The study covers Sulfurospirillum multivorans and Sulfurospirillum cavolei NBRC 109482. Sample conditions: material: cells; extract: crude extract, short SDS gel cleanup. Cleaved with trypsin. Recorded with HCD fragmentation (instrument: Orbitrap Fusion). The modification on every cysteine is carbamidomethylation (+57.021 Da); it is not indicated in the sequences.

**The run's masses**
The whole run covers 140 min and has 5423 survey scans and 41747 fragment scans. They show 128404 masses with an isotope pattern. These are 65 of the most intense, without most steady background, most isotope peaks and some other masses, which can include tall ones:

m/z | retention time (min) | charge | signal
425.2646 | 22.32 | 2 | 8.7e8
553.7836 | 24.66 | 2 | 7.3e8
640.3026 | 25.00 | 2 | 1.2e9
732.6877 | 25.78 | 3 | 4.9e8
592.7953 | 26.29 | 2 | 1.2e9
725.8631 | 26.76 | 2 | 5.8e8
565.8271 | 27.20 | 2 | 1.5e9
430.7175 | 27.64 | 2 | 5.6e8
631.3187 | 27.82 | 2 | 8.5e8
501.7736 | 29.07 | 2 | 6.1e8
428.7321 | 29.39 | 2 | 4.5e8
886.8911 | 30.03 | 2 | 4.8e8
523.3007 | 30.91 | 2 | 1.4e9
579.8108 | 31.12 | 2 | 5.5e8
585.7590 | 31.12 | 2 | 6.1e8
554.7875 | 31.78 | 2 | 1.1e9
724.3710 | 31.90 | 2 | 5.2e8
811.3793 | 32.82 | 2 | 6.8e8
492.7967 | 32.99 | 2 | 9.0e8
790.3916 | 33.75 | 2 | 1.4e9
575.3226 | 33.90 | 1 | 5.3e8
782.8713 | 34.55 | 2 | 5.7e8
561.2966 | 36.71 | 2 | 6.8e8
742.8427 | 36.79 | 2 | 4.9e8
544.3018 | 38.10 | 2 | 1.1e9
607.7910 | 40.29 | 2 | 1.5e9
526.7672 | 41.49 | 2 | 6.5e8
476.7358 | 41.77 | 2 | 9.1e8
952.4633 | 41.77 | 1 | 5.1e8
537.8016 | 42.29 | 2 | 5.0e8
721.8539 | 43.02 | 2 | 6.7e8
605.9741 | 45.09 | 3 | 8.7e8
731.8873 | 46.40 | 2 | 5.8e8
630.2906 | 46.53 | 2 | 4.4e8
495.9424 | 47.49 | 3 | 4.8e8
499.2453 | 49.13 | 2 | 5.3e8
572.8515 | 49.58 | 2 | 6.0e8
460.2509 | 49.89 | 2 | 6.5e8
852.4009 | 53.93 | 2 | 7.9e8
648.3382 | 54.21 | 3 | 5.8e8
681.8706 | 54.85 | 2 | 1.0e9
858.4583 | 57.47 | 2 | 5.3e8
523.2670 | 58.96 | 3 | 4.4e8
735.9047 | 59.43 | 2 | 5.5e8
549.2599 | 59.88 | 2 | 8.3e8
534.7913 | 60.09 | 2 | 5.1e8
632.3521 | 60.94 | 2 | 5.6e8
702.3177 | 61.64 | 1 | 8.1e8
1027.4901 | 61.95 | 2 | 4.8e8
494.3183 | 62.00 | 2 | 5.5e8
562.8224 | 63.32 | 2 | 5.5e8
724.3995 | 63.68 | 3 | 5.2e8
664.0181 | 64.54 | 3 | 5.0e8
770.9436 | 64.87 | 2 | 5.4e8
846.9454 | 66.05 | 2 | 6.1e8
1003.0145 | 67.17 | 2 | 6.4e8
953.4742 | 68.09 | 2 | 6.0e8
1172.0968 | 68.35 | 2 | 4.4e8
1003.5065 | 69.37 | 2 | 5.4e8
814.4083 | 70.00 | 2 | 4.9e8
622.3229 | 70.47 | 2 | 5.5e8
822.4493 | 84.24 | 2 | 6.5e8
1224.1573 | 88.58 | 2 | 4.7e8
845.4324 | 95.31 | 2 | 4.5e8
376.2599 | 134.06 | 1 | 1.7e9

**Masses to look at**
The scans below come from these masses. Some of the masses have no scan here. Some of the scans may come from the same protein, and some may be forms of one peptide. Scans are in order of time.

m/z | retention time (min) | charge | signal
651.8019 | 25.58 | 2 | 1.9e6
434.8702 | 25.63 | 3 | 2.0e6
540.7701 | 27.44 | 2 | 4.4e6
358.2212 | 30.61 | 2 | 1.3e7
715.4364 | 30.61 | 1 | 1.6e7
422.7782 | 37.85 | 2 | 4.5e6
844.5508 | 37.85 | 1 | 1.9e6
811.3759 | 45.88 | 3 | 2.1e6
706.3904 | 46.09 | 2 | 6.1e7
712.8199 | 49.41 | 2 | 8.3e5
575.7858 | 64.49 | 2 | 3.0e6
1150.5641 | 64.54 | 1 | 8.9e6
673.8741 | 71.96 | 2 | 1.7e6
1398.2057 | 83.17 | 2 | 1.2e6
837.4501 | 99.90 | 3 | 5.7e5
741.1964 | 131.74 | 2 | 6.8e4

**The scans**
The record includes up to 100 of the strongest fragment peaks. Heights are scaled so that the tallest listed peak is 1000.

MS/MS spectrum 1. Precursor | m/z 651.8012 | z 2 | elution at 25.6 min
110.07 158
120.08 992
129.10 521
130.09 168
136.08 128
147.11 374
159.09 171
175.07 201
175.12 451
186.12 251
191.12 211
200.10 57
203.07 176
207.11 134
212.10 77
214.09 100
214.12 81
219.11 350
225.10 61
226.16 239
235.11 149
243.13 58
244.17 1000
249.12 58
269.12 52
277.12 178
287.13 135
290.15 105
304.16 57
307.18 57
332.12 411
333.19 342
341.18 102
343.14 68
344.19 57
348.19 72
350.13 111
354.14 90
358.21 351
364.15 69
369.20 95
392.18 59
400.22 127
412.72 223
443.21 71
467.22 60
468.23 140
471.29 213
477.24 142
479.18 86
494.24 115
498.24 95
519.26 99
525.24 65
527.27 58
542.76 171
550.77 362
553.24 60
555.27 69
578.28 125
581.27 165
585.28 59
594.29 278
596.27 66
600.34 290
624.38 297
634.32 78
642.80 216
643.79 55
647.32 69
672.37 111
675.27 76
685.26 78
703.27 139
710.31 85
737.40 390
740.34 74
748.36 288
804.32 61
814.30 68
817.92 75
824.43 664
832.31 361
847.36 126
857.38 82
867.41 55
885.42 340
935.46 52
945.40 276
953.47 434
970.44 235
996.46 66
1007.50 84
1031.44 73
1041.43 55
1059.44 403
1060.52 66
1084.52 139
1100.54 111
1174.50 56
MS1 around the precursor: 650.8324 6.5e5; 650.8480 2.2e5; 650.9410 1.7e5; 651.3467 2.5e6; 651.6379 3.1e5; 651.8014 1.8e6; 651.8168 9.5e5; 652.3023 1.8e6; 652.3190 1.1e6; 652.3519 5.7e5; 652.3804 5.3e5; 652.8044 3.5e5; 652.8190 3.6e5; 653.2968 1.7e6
Best hit: DSFESHEINPK, probability 0.99
What each peak is:
y1: 147.11
y2: 244.17
y3: 358.21
y4: 471.29
y5: 600.34
y6: 737.40
y6^2: 369.20
y7: 824.43
y7^2: 412.72
y8: 953.47
y8^2: 477.24
y9: 1100.54
y9^2: 550.77
y10^2: 594.29
b2: 203.07
b3: 350.13
b4: 479.18
b6: 703.27
b7: 832.31
b8: 945.40
b9: 1059.44
y1-18: 129.10
y1-17: 130.09
y2-18: 226.16
y3-17: 341.18
y8-18: 935.46
y8-18^2: 468.23
y10-18^2: 585.28
b3-18: 332.12
b6-18: 685.26
b7-18: 814.30
b9-18: 1041.43
a2: 175.07
a6: 675.27
a7: 804.32
a9: 1031.44
p-18^2: 642.80
internal SF-28: 207.11
internal NP: 212.10
internal SH: 225.10
internal SF: 235.11
internal EI: 243.13
internal FE-28: 249.12
internal FE: 277.12
internal ESH: 354.14
internal SFE: 364.15
internal SHEI: 467.22
internal HEIN: 494.24
immonium H: 110.07
immonium F: 120.08
Probably mixed in: FAAQHTQGEWK (2+, m/z 651.82): b2 219.11, b3 290.15, y2 333.19, y4 519.26, b5 555.27, y5 647.32, y6 748.36, y7 885.42, b9 970.44, y9 1084.52

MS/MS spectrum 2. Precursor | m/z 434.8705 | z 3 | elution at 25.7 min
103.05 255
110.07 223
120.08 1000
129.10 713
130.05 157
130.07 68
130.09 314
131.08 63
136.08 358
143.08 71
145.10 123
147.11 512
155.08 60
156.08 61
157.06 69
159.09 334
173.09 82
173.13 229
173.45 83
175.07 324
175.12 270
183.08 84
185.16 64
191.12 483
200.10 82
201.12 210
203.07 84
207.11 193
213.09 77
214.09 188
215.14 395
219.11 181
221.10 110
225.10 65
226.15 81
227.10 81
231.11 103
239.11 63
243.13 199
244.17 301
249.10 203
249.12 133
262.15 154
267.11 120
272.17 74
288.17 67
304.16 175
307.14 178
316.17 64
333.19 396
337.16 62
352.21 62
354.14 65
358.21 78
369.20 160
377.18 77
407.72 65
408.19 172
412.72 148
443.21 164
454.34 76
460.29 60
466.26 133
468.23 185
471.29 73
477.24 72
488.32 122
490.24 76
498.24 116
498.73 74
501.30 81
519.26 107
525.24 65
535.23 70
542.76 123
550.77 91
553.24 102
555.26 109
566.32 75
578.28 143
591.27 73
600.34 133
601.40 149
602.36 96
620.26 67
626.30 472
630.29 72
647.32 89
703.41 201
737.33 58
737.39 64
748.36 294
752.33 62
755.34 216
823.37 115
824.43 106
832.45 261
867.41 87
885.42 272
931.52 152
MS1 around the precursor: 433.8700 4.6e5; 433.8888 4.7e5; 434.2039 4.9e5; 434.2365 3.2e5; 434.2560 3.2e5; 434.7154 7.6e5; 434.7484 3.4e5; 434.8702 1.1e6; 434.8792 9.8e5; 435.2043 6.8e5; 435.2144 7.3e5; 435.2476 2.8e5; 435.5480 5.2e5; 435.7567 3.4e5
The same neutral mass as scan 1, at another charge and at about the same time. Recurring here: scan 1's y4, y5, y6, y6^2, y7, y7^2, y8^2 and y9^2.
Best hit: DSFESHEINPK, probability 0.99
What each peak is:
y1: 147.11
y2: 244.17
y3: 358.21
y4: 471.29
y5: 600.34
y6: 737.39
y6^2: 369.20
y7: 824.43
y7^2: 412.72
y8^2: 477.24
y9^2: 550.77
b2: 203.07
y1-18: 129.10
y1-17: 130.09
y2-18: 226.15
y8-18^2: 468.23
a2: 175.07
internal ESH: 354.14
immonium H: 110.07
immonium F: 120.08

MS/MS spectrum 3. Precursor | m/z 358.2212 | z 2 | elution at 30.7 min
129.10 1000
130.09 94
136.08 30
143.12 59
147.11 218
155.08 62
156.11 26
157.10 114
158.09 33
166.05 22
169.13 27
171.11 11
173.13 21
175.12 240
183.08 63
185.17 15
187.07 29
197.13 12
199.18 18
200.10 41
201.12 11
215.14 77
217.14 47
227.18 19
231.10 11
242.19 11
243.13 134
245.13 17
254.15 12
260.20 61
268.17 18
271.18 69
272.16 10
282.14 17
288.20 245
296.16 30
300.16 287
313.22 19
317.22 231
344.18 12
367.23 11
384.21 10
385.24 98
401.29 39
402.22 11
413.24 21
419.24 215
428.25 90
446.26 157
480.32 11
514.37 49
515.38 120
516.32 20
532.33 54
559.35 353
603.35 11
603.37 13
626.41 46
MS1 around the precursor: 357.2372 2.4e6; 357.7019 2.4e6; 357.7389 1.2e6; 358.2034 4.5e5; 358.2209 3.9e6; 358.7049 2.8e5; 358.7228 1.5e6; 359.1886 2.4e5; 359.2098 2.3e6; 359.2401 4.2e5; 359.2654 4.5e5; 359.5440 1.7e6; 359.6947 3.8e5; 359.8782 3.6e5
Best hit: GVLEGIK, probability 0.99
What each peak is:
y1: 147.11
y2: 260.20
y3: 317.22
y4: 446.26
y5: 559.35
b2: 157.10
y1-17: 130.09
y4-18: 428.25
a2: 129.10
a3: 242.19
internal GI-28: 143.12
internal GI: 171.11
internal EG: 187.07
internal LE-28: 215.14
internal LE: 243.13
internal LEG-18: 282.14
internal LEG: 300.16
internal LEGI: 413.24

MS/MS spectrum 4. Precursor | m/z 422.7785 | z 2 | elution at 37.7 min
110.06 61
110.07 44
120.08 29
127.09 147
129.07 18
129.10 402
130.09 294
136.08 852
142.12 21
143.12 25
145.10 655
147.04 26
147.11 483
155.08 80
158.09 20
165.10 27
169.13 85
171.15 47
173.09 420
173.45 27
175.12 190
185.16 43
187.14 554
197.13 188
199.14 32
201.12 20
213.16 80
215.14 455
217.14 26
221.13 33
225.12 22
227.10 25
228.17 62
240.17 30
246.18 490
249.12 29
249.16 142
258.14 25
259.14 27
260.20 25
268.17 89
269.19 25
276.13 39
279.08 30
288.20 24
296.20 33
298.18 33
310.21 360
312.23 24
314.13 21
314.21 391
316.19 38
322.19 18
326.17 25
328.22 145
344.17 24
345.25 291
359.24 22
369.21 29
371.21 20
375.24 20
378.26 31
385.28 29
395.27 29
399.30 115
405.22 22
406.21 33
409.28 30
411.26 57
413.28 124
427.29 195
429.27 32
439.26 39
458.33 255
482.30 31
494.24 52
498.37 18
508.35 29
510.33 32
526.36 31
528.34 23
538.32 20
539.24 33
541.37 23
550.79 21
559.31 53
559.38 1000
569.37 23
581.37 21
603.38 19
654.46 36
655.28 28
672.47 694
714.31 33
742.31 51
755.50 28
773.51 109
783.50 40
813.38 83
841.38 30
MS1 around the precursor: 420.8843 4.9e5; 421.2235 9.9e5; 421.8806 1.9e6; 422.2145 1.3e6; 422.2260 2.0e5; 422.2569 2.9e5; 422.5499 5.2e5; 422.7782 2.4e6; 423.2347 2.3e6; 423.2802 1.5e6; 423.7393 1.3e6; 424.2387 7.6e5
Best hit: ATITLVVK, probability 0.99
What each peak is:
y1: 147.11
y2: 246.18
y3: 345.25
y4: 458.33
y5: 559.38
y6: 672.47
y7: 773.51
b2: 173.09
y1-18: 129.10
y1-17: 130.09
y2-18: 228.17
y3-17: 328.22
y5-18: 541.37
y6-18: 654.46
y7-18: 755.50
y7-18^2: 378.26
b2-18: 155.08
b3-18: 268.17
b4-18: 369.21
b5-18: 482.30
b6-18: 581.37
a2: 145.10
internal VV-28: 171.15
internal LV-28: 185.16
internal TI-28: 187.14
internal TI-18: 197.13
internal VV: 199.14
internal LV: 213.16
internal TI: 215.14
internal TLV-18: 296.20
internal TIT-18: 298.18
internal LVV: 312.23
internal TLV: 314.21
internal TIT: 316.19
internal TLVV: 413.28
internal ITLV: 427.29
internal TITL: 429.27

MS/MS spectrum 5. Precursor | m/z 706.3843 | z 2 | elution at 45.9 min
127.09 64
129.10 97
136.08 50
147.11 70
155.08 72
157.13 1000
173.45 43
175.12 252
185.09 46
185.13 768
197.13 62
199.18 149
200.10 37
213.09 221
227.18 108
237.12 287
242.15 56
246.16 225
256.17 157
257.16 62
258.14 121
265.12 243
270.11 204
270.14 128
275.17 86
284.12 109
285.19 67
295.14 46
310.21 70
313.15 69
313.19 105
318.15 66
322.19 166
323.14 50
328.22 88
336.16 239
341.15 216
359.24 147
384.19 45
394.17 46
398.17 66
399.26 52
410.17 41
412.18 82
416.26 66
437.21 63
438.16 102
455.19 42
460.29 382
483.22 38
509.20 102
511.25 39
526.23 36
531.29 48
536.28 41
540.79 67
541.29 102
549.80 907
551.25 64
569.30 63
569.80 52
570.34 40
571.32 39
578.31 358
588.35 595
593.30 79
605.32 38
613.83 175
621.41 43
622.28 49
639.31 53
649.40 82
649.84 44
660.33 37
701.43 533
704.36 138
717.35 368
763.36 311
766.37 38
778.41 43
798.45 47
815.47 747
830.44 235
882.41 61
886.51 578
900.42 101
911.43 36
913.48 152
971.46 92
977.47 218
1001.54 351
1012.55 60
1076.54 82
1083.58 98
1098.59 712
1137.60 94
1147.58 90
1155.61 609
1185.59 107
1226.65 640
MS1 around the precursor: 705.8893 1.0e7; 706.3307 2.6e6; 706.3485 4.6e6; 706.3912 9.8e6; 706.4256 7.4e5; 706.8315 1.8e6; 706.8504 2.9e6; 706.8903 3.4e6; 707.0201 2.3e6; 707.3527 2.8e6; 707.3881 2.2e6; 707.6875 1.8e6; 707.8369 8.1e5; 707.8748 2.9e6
Best hit: ILTLAHPFEDQK, probability 0.90
What each peak is:
y1: 147.11
y2: 275.17
y6: 763.36
y7: 900.42
y8: 971.46
y10: 1185.59
y10^2: 593.30
y11^2: 649.84
b2: 227.18
b3: 328.22
b6: 649.40
b10: 1137.60
b10^2: 569.30
y1-18: 129.10
y2-18: 257.16
y2-17: 258.14
y7-18: 882.41
b3-18: 310.21
a2: 199.18
a6: 621.41
Probably mixed in: AIAGPDANLQTLAR (2+, m/z 705.89): y1 175.12, b2 185.13, y2 246.16, b3 256.17, b4 313.19, y3 359.24, y4 460.29, y5 588.35, y6 701.43, y7 815.47, y8 886.51, y9 1001.54, y10 1098.59, y11 1155.61, y12 1226.65

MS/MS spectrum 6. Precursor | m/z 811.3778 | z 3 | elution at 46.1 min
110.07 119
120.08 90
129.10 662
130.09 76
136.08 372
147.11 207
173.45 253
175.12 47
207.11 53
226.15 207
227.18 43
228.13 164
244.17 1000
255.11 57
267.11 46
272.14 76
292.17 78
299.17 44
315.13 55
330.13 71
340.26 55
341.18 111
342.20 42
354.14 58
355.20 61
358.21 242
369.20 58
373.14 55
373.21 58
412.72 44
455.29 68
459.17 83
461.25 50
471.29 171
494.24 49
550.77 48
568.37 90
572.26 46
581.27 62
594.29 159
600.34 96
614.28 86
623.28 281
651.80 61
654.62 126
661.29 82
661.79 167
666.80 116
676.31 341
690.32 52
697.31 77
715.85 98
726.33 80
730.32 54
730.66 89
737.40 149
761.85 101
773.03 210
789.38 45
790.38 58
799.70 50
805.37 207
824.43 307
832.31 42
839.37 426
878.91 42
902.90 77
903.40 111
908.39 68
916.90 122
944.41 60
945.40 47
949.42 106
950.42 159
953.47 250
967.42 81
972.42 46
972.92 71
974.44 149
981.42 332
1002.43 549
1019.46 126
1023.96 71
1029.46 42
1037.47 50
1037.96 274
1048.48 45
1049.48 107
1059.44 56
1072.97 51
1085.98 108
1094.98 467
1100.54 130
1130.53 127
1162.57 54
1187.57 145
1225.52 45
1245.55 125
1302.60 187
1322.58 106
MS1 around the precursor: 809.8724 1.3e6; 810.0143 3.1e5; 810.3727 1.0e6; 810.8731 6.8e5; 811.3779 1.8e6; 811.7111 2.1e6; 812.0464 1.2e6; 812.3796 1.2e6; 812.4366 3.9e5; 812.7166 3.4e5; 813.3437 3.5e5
Relative to scan 2, this peptide measures about 1129.52 Da heavier. Recurring here: that scan's y3, y4, y5, y6, y6^2, y7, y7^2 and y9^2.
Best hit: DRQFEYYKDSFESHEINPK, probability 0.99
What each peak is:
y1: 147.11
y2: 244.17
y3: 358.21
y4: 471.29
y5: 600.34
y6: 737.40
y6^2: 369.20
y7: 824.43
y7^2: 412.72
y8: 953.47
y9: 1100.54
y9^2: 550.77
y10: 1187.57
y10^2: 594.29
y11: 1302.60
y11^2: 651.80
y12^2: 715.85
y14^2: 878.91
y18^3: 773.03
b2: 272.14
b5: 676.31
b6: 839.37
b7: 1002.43
b8: 1130.53
b9: 1245.55
b9^2: 623.28
b10^2: 666.80
b14^2: 916.90
b15^2: 981.42
b16^2: 1037.96
b17^2: 1094.98
y1-18: 129.10
y1-17: 130.09
y2-18: 226.15
y3-17: 341.18
b2-17: 255.11
b9-18^2: 614.28
b15-18^2: 972.42
b17-18^2: 1085.98
a7: 974.44
p-18^3: 805.37
internal IN: 228.13
internal HE: 267.11
internal YK: 292.17
internal ESH: 354.14
internal HEIN: 494.24
immonium H: 110.07
immonium F: 120.08
immonium Y: 136.08
b15-18^2+i: 972.92

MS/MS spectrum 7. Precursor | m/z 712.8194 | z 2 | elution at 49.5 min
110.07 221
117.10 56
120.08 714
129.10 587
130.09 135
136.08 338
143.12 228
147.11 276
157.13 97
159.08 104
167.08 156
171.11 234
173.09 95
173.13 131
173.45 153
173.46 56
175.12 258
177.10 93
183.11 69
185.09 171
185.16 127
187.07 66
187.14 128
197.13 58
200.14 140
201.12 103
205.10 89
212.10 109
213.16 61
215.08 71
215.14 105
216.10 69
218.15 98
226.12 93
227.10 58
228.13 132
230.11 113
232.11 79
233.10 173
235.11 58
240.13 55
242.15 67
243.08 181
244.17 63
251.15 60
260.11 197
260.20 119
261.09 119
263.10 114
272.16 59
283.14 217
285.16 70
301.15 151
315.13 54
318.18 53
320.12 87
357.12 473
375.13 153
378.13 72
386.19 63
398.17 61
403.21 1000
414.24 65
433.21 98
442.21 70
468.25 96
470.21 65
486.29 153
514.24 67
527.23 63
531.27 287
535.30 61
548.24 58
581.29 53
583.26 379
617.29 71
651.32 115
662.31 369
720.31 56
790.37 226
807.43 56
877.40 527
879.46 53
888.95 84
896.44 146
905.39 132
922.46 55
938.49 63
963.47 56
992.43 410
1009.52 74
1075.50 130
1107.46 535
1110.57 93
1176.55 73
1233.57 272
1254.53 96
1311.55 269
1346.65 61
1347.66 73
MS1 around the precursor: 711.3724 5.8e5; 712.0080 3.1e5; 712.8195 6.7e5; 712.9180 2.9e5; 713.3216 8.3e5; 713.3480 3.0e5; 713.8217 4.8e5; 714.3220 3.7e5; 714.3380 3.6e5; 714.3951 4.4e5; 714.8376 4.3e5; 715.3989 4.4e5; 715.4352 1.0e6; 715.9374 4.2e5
Best hit: LGFDDSQMQPMR, probability 0.99
What each peak is:
y1: 175.12
y3: 403.21
y4: 531.27
y5: 662.31
y6: 790.37
y7: 877.40
y8: 992.43
y9: 1107.46
y10: 1254.53
y11: 1311.55
b2: 171.11
b3: 318.18
b4: 433.21
b5: 548.24
y3-17: 386.19
y4-17: 514.24
a2: 143.12
internal GFD: 320.12
internal FDD: 378.13
immonium F: 120.08
Probably mixed in: DAQTLSEVTFEGK (2+, m/z 712.85): y1 147.11, b2 187.07, b3 315.13, y5 581.29, y8 896.44, y9 1009.52, y10 1110.57

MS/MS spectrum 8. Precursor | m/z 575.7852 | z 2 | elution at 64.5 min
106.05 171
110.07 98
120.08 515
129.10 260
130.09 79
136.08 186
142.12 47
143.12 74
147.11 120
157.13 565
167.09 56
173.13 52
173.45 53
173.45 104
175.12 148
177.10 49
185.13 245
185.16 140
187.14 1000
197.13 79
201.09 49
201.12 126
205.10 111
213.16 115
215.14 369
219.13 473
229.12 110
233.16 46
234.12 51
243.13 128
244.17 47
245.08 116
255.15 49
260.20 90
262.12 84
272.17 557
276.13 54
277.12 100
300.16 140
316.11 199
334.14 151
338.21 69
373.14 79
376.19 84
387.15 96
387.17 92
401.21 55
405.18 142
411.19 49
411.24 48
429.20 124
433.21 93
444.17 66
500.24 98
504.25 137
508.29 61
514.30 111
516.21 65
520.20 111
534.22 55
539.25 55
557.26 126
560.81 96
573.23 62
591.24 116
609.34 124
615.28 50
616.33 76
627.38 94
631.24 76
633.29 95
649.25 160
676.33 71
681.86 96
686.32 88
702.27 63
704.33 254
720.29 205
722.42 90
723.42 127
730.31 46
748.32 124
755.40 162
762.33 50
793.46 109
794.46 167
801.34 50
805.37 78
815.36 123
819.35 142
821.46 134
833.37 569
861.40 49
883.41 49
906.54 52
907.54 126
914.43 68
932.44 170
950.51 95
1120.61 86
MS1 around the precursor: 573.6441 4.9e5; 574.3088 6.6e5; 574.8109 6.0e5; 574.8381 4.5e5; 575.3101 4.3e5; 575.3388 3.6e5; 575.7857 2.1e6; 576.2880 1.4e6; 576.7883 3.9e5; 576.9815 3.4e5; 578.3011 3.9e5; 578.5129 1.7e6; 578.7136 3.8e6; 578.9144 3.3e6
Best hit: AIDEAGFEVIS, probability 0.99
What each peak is:
y1: 106.05
y2: 219.13
b2: 185.13
b3: 300.16
b4: 429.20
b5: 500.24
b6: 557.26
b7: 704.33
b8: 833.37
b9: 932.44
y2-18: 201.12
b4-18: 411.19
b6-18: 539.25
b7-18: 686.32
b8-18: 815.36
b9-18: 914.43
a2: 157.13
a7: 676.33
a8: 805.37
internal AGF: 276.13
internal DEA: 316.11
internal GFE: 334.14
internal DEAG: 373.14
internal FEV: 376.19
internal EAGF: 405.18
internal GFEV: 433.21
immonium F: 120.08
Probably mixed in: ELLALTGYIR (2+, m/z 574.84): y1 175.12, b2 243.13, y4 508.29, y5 609.34, y6 722.42, y7 793.46, y8 906.54

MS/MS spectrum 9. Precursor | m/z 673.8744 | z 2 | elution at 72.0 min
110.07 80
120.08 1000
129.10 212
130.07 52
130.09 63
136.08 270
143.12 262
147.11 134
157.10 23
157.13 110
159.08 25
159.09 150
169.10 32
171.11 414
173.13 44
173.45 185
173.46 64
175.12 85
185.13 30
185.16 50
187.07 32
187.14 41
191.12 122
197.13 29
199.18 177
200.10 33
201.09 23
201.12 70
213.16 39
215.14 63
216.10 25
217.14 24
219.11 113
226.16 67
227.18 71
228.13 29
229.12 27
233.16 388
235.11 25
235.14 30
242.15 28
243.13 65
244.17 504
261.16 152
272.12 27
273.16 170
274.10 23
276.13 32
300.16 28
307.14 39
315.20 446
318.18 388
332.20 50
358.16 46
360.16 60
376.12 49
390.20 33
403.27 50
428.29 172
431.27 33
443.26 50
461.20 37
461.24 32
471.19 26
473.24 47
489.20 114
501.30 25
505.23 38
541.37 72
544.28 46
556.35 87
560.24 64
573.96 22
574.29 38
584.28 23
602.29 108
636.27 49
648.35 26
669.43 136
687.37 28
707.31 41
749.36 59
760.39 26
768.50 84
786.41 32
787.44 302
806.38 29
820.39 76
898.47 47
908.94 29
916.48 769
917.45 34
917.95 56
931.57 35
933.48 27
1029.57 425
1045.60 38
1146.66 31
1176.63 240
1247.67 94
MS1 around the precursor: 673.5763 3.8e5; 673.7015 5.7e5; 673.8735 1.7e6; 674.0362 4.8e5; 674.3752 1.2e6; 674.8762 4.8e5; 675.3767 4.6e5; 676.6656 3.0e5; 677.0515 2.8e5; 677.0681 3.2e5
Best hit: VAFLEDMIIAPK, probability 0.99
What each peak is:
y1: 147.11
y2: 244.17
y3: 315.20
y4: 428.29
y5: 541.37
y7: 787.44
y8: 916.48
y9: 1029.57
y10: 1176.63
y11: 1247.67
b2: 171.11
b3: 318.18
b4: 431.27
b7: 806.38
y1-18: 129.10
y1-17: 130.09
y2-18: 226.16
y8-18: 898.47
a2: 143.12
a4: 403.27
internal IA-28: 157.13
internal AP: 169.10
internal IA: 185.13
internal AF-28: 191.12
internal II-28: 199.18
internal LE-28: 215.14
internal AF: 219.11
internal II: 227.18
internal FL-28: 233.16
internal LE: 243.13
internal FL: 261.16
internal AFL: 332.20
internal LED: 358.16
internal DMI: 360.16
internal EDM: 376.12
internal FLE: 390.20
internal AFLE: 461.24
internal DMII: 473.24
internal LEDM: 489.20
internal FLED: 505.23
immonium F: 120.08

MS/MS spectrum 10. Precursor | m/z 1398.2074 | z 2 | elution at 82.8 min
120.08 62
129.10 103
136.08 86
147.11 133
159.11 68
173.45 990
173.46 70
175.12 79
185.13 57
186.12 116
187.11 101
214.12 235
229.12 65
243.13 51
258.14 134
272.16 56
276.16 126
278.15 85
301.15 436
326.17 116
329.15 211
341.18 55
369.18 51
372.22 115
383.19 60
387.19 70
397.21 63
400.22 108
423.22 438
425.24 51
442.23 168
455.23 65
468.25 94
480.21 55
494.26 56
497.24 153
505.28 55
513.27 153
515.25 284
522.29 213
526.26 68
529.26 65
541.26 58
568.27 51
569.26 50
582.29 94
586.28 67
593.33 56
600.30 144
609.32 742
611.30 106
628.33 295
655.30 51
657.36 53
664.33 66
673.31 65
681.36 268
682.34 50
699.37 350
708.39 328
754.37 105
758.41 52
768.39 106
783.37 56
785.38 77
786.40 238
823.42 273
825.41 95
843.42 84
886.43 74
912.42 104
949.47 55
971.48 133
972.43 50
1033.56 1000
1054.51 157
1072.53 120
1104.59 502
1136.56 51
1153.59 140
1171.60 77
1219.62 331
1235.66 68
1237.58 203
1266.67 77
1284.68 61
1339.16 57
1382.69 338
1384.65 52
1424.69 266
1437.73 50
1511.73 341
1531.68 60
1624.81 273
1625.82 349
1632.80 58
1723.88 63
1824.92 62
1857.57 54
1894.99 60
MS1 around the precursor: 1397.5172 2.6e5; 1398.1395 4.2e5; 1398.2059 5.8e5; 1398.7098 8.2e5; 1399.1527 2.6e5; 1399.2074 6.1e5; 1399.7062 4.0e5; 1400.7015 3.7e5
Best hit: SVNVDLASGQTVIEYDAPIDVSVFEK, probability 0.99
What each peak is:
y1: 147.11
y2: 276.16
y3: 423.22
y4: 522.29
y5: 609.32
y6: 708.39
y7: 823.42
y9: 1033.56
y10: 1104.59
y11: 1219.62
y12: 1382.69
y13: 1511.73
y14: 1624.81
y15: 1723.88
y16: 1824.92
b2: 187.11
b3: 301.15
b4: 400.22
b5: 515.25
b6: 628.33
b7: 699.37
b8: 786.40
b9: 843.42
b10: 971.48
b11: 1072.53
b12: 1171.60
b13: 1284.68
y1-18: 129.10
y2-18: 258.14
b4-17: 383.19
b5-18: 497.24
b6-17: 611.30
b7-18: 681.36
b7-17: 682.34
b8-18: 768.39
b9-18: 825.41
b11-18: 1054.51
b12-18: 1153.59
b13-18: 1266.67
a2: 159.11
a4: 372.22
a8: 758.41
internal LA: 185.13
internal VN-28: 186.12
internal VN: 214.12
internal DL: 229.12
internal IE: 243.13
internal LAS: 272.16
internal PID: 326.17
internal NVD: 329.15
internal DLAS: 387.19
internal DAPI: 397.21
internal PIDV: 425.24
internal NVDL: 442.23
immonium F: 120.08
immonium Y: 136.08
y14+i: 1625.82

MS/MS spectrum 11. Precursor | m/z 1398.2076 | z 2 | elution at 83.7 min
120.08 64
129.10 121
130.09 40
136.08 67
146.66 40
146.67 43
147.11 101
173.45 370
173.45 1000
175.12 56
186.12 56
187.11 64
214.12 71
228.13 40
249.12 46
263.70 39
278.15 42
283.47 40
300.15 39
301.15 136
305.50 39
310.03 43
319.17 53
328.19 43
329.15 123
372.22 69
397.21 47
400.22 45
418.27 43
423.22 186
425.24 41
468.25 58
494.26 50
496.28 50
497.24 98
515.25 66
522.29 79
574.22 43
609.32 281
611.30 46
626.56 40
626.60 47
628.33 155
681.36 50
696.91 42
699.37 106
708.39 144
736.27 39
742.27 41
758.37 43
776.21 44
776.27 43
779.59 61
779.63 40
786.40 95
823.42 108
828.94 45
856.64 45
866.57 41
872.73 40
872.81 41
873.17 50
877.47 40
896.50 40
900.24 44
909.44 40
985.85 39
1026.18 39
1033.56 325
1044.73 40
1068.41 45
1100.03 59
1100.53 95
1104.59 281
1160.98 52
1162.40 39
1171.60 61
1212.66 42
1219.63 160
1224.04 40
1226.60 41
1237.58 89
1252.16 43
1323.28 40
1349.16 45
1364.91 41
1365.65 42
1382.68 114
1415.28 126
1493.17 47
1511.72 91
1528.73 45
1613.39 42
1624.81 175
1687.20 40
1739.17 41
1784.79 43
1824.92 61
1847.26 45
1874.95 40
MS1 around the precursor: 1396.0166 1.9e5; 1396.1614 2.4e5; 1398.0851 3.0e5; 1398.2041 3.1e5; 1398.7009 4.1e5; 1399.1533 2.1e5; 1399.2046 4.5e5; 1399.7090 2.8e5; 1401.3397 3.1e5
Same precursor as scan 10. Recurring here: scan 10's y7, y9, y10, y11, y12, y13, y14 and y16.
Best hit: SVNVDLASGQTVIEYDAPIDVSVFEK, probability 0.99
What each peak is:
y1: 147.11
y3: 423.22
y4: 522.29
y5: 609.32
y6: 708.39
y7: 823.42
y9: 1033.56
y10: 1104.59
y11: 1219.63
y12: 1382.68
y13: 1511.72
y14: 1624.81
y16: 1824.92
b2: 187.11
b3: 301.15
b4: 400.22
b5: 515.25
b6: 628.33
b7: 699.37
b8: 786.40
b12: 1171.60
y1-18: 129.10
y1-17: 130.09
y12-17: 1365.65
b5-18: 497.24
b6-17: 611.30
b7-18: 681.36
a4: 372.22
internal VN-28: 186.12
internal VN: 214.12
internal DLA: 300.15
internal VDL: 328.19
internal NVD: 329.15
internal DAPI: 397.21
internal PIDV: 425.24
immonium F: 120.08
immonium Y: 136.08

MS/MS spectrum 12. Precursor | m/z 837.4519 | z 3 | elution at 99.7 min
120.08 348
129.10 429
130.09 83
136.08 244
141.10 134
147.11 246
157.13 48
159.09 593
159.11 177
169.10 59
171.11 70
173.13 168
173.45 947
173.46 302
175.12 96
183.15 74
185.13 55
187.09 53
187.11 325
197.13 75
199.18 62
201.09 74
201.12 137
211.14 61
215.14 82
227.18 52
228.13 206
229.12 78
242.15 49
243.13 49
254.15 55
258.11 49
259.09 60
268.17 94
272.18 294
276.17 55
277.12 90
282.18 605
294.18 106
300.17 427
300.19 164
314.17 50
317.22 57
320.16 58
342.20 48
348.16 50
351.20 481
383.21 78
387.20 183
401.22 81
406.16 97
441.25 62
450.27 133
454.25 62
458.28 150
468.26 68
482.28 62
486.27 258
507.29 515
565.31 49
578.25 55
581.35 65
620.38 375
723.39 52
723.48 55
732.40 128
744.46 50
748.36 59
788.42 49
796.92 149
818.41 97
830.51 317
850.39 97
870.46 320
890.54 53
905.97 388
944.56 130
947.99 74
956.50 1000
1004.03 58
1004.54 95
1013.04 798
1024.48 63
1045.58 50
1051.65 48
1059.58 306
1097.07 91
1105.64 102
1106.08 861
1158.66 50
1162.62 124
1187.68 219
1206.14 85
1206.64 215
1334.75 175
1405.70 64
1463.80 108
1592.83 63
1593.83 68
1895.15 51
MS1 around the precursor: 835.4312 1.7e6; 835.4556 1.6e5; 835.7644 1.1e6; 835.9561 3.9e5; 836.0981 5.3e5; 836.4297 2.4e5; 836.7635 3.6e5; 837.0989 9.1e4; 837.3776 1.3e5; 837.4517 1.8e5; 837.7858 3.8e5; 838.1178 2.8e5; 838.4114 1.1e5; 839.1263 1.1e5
Best hit: VSIWLTAFEEFKDNPILGVGFK, probability 0.99
What each peak is:
y1: 147.11
y2: 294.18
y3: 351.20
y4: 450.27
y5: 507.29
y5^2: 254.15
y6: 620.38
y8: 830.51
y9: 944.56
y10: 1059.58
y11: 1187.68
y12: 1334.75
y13: 1463.80
y13^2: 732.40
y14: 1592.83
y14^2: 796.92
y15^2: 870.46
y16^2: 905.97
y17^2: 956.50
y18^2: 1013.04
y19^2: 1106.08
y20^2: 1162.62
y21^2: 1206.14
b2: 187.11
b3: 300.19
b4: 486.27
y1-18: 129.10
y1-17: 130.09
y2-18: 276.17
y13-18^2: 723.39
y17-17^2: 947.99
y18-18^2: 1004.03
y19-18^2: 1097.07
b2-18: 169.10
b3-18: 282.18
b4-18: 468.26
b5-18: 581.35
a2: 159.11
a4: 458.28
internal LG: 171.11
internal SI-28: 173.13
internal PI-28: 183.15
internal LT-18: 197.13
internal IL-28: 199.18
internal SI: 201.12
internal PI: 211.14
internal LT: 215.14
internal IL: 227.18
internal EE: 259.09
internal IW-28: 272.18
internal FE: 277.12
internal IW: 300.17
internal TAF: 320.16
internal AFE: 348.16
internal WLT-18: 383.21
internal SIW: 387.20
internal WLT: 401.22
internal FEE: 406.16
immonium F: 120.08
immonium W: 159.09
y18-18^2+i: 1004.54
y21^2+i: 1206.64
y14+i: 1593.83

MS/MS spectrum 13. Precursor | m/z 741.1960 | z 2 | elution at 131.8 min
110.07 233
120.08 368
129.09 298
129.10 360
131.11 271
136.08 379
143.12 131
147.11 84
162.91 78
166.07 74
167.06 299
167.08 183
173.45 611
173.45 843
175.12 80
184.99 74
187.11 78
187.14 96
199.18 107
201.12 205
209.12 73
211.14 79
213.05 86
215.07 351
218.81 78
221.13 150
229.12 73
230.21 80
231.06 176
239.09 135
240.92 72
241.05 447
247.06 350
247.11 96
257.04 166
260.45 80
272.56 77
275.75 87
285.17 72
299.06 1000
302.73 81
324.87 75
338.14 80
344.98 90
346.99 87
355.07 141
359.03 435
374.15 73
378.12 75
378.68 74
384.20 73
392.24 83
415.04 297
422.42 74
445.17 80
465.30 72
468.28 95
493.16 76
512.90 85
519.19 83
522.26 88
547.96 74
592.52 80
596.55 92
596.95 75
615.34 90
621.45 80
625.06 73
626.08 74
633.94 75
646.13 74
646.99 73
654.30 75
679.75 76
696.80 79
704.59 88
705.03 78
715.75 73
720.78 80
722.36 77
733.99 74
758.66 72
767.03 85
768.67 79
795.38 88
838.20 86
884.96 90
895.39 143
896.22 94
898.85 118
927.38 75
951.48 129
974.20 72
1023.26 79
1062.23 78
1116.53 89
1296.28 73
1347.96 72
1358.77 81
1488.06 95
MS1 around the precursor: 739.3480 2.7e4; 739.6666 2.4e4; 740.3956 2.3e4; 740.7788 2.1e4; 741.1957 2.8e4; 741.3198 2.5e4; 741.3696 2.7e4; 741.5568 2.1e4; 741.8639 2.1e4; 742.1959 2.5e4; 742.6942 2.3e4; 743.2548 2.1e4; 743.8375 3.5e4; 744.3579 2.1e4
Best hit: not identified

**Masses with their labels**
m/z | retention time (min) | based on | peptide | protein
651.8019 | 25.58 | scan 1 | DSFESHEINPK | Polysaccharide polymerase (A0AA86AQE0)
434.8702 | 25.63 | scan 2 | DSFESHEINPK | Polysaccharide polymerase (A0AA86AQE0)
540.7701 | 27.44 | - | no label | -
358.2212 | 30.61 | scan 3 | GVLEGIK | Heavy metal transport/detoxification protein, chaperone (A0AA86E048)
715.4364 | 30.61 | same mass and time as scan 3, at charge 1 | GVLEGIK | Heavy metal transport/detoxification protein, chaperone (A0AA86E048)
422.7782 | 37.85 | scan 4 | ATITLVVK | Heavy metal transport/detoxification protein, chaperone (A0AA86E048)
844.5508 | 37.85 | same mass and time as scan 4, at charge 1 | ATITLVVK | Heavy metal transport/detoxification protein, chaperone (A0AA86E048)
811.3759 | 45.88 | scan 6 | DRQFEYYKDSFESHEINPK | Polysaccharide polymerase (A0AA86AQE0)
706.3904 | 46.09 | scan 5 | ILTLAHPFEDQK | Polysaccharide polymerase (A0AA86AQE0)
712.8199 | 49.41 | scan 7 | LGFDDSQMQPMR | N-acetyltransferase (A0AA86AK51)
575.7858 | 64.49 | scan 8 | AIDEAGFEVIS | Heavy metal transport/detoxification protein, chaperone (A0AA86E048)
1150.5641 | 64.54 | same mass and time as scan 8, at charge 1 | AIDEAGFEVIS | Heavy metal transport/detoxification protein, chaperone (A0AA86E048)
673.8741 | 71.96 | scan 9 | VAFLEDMIIAPK | N-acetyltransferase (A0AA86AK51)
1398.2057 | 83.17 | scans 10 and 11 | SVNVDLASGQTVIEYDAPIDVSVFEK | Heavy metal transport/detoxification protein, chaperone (A0AA86E048)
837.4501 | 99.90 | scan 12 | VSIWLTAFEEFKDNPILGVGFK | Polysaccharide polymerase (A0AA86AQE0)
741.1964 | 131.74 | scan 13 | no label | -

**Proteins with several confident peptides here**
- Scans 1, 2, 5, 6 and 12: 4 peptides of Polysaccharide polymerase (SMUL_2493, A0AA86AQE0). These scans cover residues 246-257, 261-282 and 286-304 of its 402 residues.
- Scans 3, 4, 8, 10 and 11: 4 peptides of Heavy metal transport/detoxification protein, chaperone (SMUL_2035, A0AA86E048). These scans cover residues 2-9, 22-28 and 32-68 of its 68 residues.
- Scans 7 and 9: 2 peptides of N-acetyltransferase (SMUL_0670, A0AA86AK51). These scans cover residues 79-90 and 134-145 of its 149 residues.